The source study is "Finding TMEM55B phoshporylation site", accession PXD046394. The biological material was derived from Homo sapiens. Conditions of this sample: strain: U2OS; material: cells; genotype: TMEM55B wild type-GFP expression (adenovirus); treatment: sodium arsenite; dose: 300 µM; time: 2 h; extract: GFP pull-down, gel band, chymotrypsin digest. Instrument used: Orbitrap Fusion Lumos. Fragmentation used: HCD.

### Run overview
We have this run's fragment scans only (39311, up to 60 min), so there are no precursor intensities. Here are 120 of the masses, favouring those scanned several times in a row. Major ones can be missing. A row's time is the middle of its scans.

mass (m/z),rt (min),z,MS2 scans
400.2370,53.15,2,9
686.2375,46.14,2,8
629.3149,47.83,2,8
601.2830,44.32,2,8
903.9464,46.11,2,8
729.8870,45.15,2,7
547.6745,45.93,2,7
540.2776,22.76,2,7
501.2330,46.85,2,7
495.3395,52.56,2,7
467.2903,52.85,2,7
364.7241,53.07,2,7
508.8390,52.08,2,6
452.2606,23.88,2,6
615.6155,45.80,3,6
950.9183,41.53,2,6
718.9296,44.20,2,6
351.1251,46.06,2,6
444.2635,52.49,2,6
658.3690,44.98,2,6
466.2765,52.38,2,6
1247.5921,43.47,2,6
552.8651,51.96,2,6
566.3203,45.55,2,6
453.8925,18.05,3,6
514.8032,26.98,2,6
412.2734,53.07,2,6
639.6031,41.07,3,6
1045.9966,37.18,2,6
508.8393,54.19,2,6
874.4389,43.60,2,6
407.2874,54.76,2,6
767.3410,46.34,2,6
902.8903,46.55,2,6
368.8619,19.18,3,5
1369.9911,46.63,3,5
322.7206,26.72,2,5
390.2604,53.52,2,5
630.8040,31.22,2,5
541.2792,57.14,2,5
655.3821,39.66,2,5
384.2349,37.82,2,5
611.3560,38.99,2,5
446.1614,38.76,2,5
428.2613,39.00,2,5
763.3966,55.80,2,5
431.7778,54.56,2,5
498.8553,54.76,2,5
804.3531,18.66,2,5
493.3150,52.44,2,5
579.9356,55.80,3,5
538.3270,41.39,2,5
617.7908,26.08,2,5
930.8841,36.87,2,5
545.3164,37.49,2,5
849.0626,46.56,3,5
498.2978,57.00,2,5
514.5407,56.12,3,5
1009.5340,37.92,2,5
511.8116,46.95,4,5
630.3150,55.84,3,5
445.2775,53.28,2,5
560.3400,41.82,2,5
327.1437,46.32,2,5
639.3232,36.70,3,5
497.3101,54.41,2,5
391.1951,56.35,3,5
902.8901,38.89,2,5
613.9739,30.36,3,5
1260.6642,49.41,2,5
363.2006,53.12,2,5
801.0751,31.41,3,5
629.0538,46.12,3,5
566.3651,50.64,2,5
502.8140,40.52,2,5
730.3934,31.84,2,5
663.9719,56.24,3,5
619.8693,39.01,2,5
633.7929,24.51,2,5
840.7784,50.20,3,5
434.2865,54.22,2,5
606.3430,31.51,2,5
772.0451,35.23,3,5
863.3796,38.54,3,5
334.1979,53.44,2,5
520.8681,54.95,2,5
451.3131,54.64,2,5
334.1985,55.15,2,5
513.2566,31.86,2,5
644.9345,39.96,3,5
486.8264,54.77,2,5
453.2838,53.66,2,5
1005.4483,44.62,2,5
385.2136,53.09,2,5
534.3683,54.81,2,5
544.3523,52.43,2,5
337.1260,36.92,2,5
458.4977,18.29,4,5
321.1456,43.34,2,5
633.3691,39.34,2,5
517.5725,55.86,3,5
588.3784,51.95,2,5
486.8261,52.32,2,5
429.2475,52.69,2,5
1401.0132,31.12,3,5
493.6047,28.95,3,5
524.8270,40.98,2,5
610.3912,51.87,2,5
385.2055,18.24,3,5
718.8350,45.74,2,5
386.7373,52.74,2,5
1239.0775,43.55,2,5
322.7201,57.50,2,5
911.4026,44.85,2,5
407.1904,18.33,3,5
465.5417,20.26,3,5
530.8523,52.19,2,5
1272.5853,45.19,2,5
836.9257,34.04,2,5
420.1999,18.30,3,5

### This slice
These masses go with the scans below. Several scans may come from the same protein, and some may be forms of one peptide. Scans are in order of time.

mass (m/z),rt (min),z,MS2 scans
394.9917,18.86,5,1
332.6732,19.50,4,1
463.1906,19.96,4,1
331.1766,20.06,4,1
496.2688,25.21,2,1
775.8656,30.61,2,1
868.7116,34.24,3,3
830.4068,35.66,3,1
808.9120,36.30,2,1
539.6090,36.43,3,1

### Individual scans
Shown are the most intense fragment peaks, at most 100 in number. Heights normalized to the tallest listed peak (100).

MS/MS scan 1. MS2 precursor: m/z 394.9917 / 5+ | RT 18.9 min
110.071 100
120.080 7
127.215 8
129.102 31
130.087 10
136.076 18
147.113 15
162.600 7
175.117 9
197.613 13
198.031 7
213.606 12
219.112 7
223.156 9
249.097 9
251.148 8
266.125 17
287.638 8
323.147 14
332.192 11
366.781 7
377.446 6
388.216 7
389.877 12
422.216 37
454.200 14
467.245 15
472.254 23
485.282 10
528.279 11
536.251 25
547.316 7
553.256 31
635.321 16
Peak labels: no ion series assigned
Peptide matches: no peptide assigned

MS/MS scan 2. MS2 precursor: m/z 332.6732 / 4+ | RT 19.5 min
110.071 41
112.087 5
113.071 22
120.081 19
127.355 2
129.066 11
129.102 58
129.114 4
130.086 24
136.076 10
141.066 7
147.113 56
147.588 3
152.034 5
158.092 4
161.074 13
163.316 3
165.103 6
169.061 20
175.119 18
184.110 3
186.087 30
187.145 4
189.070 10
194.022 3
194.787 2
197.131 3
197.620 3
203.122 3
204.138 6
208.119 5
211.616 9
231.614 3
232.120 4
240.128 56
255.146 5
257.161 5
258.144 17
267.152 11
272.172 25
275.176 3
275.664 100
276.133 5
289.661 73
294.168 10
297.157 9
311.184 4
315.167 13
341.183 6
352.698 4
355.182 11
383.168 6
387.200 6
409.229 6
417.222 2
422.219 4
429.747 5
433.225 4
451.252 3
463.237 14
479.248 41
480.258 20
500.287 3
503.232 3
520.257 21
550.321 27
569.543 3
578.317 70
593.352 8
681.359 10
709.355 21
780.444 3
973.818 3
Peak labels:
289.661,b5^2+
578.317,b5
129.102,y1-H2O
147.113,y1
240.128,b4^2+
479.248,b4
110.071,immonium H
186.087,internal QG
550.321,a5
130.086,y1-NH3
709.355,b6
520.257,y5
258.144,y2-NH3
463.237,y4
315.167,y3-NH3
161.074,internal GM-CO
355.182,b6^2+
681.359,a6
294.168,b2
189.070,internal GM
211.616,b3^2+
257.161,y2-H2O
112.087,immonium R-NH3
129.114,a1
232.120,y4^2+
422.219,b3
158.092,internal QG-CO
433.225,b8^2+
147.588,b2^2+
275.176,y2
231.614,b4-NH3^2+
451.252,a4
503.232,y5-NH3
Peptide matches:
1. RHQGVMVGMGQK	99%
From: Actin, cytoplasmic 1 (ACTB, P60709) (or a close relative)

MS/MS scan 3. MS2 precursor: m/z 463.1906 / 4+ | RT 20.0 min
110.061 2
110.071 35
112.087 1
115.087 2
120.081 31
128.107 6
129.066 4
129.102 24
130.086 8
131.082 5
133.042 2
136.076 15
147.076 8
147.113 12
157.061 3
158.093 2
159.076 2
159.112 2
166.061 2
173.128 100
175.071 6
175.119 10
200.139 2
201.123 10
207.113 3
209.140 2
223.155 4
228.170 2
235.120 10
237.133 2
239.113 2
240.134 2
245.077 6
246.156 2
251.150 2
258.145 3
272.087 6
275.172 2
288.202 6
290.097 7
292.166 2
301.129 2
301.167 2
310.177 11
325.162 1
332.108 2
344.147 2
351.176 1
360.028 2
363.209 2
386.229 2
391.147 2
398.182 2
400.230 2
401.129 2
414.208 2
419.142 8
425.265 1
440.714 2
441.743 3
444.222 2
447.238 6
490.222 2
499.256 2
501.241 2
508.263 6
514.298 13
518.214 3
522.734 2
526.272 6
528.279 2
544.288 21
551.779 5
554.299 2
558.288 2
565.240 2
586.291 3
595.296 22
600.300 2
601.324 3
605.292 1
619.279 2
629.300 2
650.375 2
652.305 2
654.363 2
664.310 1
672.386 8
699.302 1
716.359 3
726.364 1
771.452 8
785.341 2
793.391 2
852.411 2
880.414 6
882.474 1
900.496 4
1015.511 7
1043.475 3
Peak labels:
110.071,immonium H
120.081,immonium F
514.298,y4
175.119,y1
288.202,y2
207.113,a2
716.359,y6
133.042,immonium C(cam)
619.279,y10^2+
158.093,y1-NH3
112.087,immonium R-NH3
Peptide matches:
1. FSAM(ox)C(cam)HSC(cam)HSDPEIR	90%
From: Protein EFR3 homolog A (EFR3A, Q14156)
Likely also present: SISSDEVKPHYK/3 at m/z 463.91, with y1 147.113, b2 201.123, y2 310.177, y3 447.238, y4 544.288, y5 672.386, y6 771.452, y7 900.496

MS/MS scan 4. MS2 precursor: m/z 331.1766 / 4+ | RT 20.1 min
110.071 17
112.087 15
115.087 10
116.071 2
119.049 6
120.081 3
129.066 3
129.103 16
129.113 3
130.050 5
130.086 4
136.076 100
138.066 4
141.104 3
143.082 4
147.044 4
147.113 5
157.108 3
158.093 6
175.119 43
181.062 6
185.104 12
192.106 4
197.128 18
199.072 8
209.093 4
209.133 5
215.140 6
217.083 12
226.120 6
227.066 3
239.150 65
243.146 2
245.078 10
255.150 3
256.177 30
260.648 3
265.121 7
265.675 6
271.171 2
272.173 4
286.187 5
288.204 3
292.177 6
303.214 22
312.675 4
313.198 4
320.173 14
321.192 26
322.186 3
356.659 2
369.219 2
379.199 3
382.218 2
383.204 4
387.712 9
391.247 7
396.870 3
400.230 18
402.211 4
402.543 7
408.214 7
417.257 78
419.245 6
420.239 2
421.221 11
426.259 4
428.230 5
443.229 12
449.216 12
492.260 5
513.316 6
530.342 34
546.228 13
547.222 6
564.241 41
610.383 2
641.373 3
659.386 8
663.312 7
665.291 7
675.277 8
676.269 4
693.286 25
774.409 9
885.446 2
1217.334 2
Peak labels:
136.076,immonium Y
417.257,y3
239.150,b2-NH3
175.119,y1
564.241,internal RYED
530.342,y4
256.177,b2
321.192,y5-H2O^2+
303.214,y2
400.230,y3-NH3
112.087,immonium R-NH3
320.173,internal RY
443.229,y7-H2O^2+
449.216,internal RYE
217.083,internal ED-CO
245.078,internal ED
774.409,y6
387.712,y6^2+
659.386,y5
391.247,a3
408.214,y9^3+
663.312,b5
265.675,y4^2+
513.316,y4-NH3
158.093,y1-NH3
419.245,b3
292.177,internal RY-CO
209.133,y3^2+
286.187,y2-NH3
402.211,b3-NH3
641.373,y5-H2O
227.066,internal ED-H2O
379.199,y6-NH3^2+
157.108,y1-H2O
129.113,immonium R
120.081,b2-NH3^2+
885.446,y7-H2O
243.146,internal NK
Peptide matches:
1. VRYEDEINKR	99%
From: Keratin, type II cytoskeletal 75 (KRT75, O95678) (or a close relative), a common contaminant

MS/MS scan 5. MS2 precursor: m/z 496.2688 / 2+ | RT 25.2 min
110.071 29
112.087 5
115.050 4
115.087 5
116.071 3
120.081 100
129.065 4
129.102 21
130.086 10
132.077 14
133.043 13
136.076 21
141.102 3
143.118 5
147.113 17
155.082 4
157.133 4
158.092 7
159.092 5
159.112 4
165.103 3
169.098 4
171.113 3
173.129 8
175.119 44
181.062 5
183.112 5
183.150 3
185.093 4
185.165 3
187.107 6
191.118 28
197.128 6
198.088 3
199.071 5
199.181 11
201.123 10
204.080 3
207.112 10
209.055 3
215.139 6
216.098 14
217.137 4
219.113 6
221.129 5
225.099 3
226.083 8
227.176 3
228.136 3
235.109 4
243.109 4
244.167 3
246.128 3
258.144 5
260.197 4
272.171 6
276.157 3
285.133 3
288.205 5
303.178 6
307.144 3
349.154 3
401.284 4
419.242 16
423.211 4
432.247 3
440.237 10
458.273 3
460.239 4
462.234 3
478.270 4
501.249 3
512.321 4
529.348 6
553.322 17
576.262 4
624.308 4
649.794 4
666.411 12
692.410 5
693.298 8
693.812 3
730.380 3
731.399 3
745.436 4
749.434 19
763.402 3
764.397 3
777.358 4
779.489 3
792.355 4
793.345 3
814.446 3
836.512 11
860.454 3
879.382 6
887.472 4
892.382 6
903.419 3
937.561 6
Peak labels:
175.119,y1
136.076,immonium Y
749.434,y6
226.083,b2-NH3
158.092,y1-NH3
529.348,y4
112.087,immonium R-NH3
288.205,y2
692.410,y5
243.109,b2
401.284,y3
512.321,y4-NH3
860.454,y7-NH3
225.099,b2-H2O
Peptide matches:
1. NQGYQLLR	99%
From: Leukemia inhibitory factor receptor (LIFR, P42702)

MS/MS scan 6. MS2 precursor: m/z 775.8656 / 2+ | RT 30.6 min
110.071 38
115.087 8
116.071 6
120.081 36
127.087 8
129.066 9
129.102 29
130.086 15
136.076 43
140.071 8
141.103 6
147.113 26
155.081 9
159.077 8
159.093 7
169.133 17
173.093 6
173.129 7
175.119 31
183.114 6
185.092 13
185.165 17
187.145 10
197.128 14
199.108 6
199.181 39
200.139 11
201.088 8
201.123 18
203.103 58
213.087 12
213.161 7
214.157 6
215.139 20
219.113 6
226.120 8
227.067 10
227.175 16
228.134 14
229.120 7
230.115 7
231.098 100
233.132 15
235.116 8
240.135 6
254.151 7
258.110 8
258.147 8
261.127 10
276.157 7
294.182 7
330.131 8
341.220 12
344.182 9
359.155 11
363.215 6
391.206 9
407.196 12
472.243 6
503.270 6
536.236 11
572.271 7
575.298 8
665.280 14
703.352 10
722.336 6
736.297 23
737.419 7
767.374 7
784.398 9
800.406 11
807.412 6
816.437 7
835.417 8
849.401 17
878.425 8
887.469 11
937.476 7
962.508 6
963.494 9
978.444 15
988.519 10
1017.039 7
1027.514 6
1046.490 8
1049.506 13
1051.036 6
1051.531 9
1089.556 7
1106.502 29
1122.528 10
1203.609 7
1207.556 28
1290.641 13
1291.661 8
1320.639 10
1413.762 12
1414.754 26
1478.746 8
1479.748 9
Peak labels:
231.098,b2
203.103,a2
129.102,y1-H2O
1106.502,y10
1207.556,y11
147.113,y1
849.401,y7
130.086,y1-NH3
978.444,y8
665.280,y5
213.087,b2-H2O
407.196,y3
536.236,y4
359.155,internal TGAE
1320.639,y12
344.182,b3
330.131,internal AEE
258.147,y2-H2O
258.110,internal GAE
276.157,y2
230.115,internal TGA
Peptide matches:
1. TEITGAEIAEEMEK	99%
From: Arf-GAP with SH3 domain, ANK repeat and PH domain-containing protein 1 (ASAP1, Q9ULH1)
Likely also present: IINLGPVHPGPLSPEPQPM(ox)GVR/3 at m/z 774.42, with y1 175.119, b2 227.175, b3 341.220, y5 575.298, y6 703.352, y7 800.406

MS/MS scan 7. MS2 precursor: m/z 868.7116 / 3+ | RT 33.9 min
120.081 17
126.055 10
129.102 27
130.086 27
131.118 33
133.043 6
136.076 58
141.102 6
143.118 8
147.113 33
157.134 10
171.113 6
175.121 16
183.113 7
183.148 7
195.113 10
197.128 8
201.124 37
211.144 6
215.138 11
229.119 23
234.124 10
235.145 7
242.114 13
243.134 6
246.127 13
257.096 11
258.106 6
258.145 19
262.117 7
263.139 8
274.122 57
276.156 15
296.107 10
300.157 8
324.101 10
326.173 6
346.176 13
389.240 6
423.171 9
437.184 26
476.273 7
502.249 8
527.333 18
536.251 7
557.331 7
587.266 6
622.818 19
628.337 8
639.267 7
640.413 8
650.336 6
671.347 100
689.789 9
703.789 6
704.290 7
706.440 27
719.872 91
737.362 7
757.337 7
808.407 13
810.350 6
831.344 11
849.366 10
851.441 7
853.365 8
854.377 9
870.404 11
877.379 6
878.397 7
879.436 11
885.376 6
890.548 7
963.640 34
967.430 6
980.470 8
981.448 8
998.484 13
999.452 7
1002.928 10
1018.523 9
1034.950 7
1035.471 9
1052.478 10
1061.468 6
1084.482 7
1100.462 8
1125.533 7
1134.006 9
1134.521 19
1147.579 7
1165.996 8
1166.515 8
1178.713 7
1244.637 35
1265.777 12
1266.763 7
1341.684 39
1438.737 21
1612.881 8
Peak labels:
136.076,immonium Y
274.122,b2
147.113,y1
130.086,y1-NH3
129.102,y1-H2O
437.184,b3
258.145,y2-H2O
120.081,immonium F
276.156,y2
808.407,y8
246.127,a2
879.436,y9
1052.478,y20-CH4SO^2+
1134.006,y21-CH4SO^2+
423.171,internal C(cam)YV
1165.996,y21^2+
980.470,y10
1084.482,y20^2+
476.273,y4
536.251,b4
737.362,y7
1034.950,y19^2+
389.240,y3
133.043,immonium C(cam)
650.336,y6
Peptide matches:
1. LC(cam)YVALDFEQEM(ox)ATAASSSSLEK with a potassium ion in place of a proton (+37.956 Da) (unlocalised)	90%
From: Actin, cytoplasmic 1 (ACTB, P60709) (or a close relative)

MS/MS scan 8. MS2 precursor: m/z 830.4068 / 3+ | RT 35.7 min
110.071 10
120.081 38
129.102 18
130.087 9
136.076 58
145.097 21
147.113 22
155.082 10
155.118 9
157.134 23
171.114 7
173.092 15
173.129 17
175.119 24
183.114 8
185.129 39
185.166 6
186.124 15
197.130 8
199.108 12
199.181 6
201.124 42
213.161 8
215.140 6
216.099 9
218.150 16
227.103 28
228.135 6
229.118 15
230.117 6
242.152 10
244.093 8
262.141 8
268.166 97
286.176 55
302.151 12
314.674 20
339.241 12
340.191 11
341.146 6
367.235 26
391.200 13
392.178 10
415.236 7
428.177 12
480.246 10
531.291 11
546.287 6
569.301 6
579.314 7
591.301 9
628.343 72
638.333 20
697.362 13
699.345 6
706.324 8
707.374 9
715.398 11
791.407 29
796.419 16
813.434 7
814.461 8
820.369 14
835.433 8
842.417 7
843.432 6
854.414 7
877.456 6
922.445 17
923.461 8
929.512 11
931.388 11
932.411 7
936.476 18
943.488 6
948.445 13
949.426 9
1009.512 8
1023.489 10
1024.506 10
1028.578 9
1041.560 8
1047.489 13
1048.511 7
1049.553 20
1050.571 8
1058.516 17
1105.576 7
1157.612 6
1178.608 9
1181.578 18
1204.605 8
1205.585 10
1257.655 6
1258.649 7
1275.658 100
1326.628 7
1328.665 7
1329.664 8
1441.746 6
Peak labels:
120.081,immonium F
147.113,y1
145.097,a2
1181.578,b11
129.102,y1-H2O
173.092,b2
820.369,y7
1047.489,y9
931.388,y8-NH3
155.082,b2-H2O
110.071,immonium H
130.087,y1-NH3
591.301,b11^2+
706.324,y6
262.141,y2
1329.664,b12 isotope
854.414,b8
1328.665,b12
1048.511,b19-H2O^2+
699.345,b7-H2O
1441.746,b13
546.287,y5
877.456,y15-H2O^2+
Peptide matches:
1. TADQTSLHLVDFLVQNC(cam)GNLDK via the M+1 peak	80%
2. TADQTSLHLVDFLVQ(deam)NC(cam)GNLDK	5%
From: Arf-GAP with SH3 domain, ANK repeat and PH domain-containing protein 1 (ASAP1, Q9ULH1)

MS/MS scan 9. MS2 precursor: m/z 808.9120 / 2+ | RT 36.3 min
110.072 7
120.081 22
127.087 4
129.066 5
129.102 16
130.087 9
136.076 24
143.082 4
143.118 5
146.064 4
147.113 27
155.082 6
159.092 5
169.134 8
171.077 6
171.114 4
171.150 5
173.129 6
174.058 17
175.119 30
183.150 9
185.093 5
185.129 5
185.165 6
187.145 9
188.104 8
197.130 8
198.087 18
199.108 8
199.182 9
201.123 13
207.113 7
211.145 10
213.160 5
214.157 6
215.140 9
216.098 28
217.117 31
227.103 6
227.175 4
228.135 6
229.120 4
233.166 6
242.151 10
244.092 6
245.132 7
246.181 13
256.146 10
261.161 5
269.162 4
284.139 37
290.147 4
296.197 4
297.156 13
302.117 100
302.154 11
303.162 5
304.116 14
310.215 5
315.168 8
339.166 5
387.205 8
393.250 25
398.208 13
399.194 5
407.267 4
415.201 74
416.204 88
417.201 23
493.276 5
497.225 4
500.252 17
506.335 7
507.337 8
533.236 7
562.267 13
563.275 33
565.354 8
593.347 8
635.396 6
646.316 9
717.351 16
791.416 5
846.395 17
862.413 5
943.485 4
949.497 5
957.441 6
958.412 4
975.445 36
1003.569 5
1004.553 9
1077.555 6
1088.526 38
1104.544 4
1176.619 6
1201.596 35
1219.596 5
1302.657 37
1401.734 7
Peak labels:
1088.526,y9
1302.657,y11
975.445,y8
1201.596,y10
175.119,y1
216.098,b2
198.087,b2-H2O
846.395,y7
717.351,y6
398.208,b4-H2O
297.156,b3-H2O
646.316,y5
315.168,b3
188.104,a2
533.236,y4
1401.734,y12
957.441,y8-H2O
399.194,b4-NH3
290.147,y2
958.412,y8-NH3
Peptide matches:
1. NTVTLLEEALDQDR	99%
From: Arf-GAP with SH3 domain, ANK repeat and PH domain-containing protein 1 (ASAP1, Q9ULH1)

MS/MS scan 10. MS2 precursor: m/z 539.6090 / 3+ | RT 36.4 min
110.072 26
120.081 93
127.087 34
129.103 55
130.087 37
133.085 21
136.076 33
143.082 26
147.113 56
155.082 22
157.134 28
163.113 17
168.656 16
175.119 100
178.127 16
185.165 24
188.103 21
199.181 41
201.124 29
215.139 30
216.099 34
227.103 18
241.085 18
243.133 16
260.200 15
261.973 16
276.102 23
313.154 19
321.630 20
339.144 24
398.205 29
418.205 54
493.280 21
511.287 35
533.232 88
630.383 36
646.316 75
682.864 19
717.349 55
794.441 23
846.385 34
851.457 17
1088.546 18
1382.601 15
The same neutral mass as scan 9, in a different charge state and at about the same time. Recurring here: scan 9's b2, y1, y4, y5, y6 and y7.
Peak labels:
175.119,y1
533.232,y4
646.316,y5
717.349,y6
418.205,y3
511.287,b5-H2O
216.099,b2
846.385,y7
398.205,b4-H2O
188.103,a2
Peptide matches:
1. NTVTLLEEALDQDR	99%
From: Arf-GAP with SH3 domain, ANK repeat and PH domain-containing protein 1 (ASAP1, Q9ULH1)

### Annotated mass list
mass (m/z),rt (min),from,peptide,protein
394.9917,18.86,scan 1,unassigned,-
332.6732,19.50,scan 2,RHQGVMVGMGQK,ACTB (or a close relative)
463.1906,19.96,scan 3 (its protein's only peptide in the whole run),FSAM(ox)C(cam)HSC(cam)HSDPEIR,EFR3A (rests on one peptide)
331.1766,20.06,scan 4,VRYEDEINKR,"KRT75 (or a close relative), a contaminant"
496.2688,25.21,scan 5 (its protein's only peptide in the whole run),NQGYQLLR,LIFR (rests on one peptide)
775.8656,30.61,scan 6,TEITGAEIAEEMEK,ASAP1
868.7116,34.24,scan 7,"LC(cam)YVALDFEQEM(ox)ATAASSSSLEK and a potassium ion in place of a proton (+37.956 Da), position not fixed by the fragments",ACTB (or a close relative)
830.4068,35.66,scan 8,TADQTSLHLVDFLVQNC(cam)GNLDK via the M+1 peak (uncertain),ASAP1
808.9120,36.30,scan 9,NTVTLLEEALDQDR,ASAP1
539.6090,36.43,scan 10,NTVTLLEEALDQDR,ASAP1

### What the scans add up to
- Scans 2 and 7: 2 peptides of Actin, cytoplasmic 1 (ACTB, P60709). These scans cover residues 39-50 and 216-238 of its 375 residues. Each could also come from a close relative.
- Scans 6, 8, 9 and 10: 3 peptides of Arf-GAP with SH3 domain, ANK repeat and PH domain-containing protein 1 (ASAP1, Q9ULH1). These scans cover residues 55-68, 196-209 and 611-632 of its 1129 residues.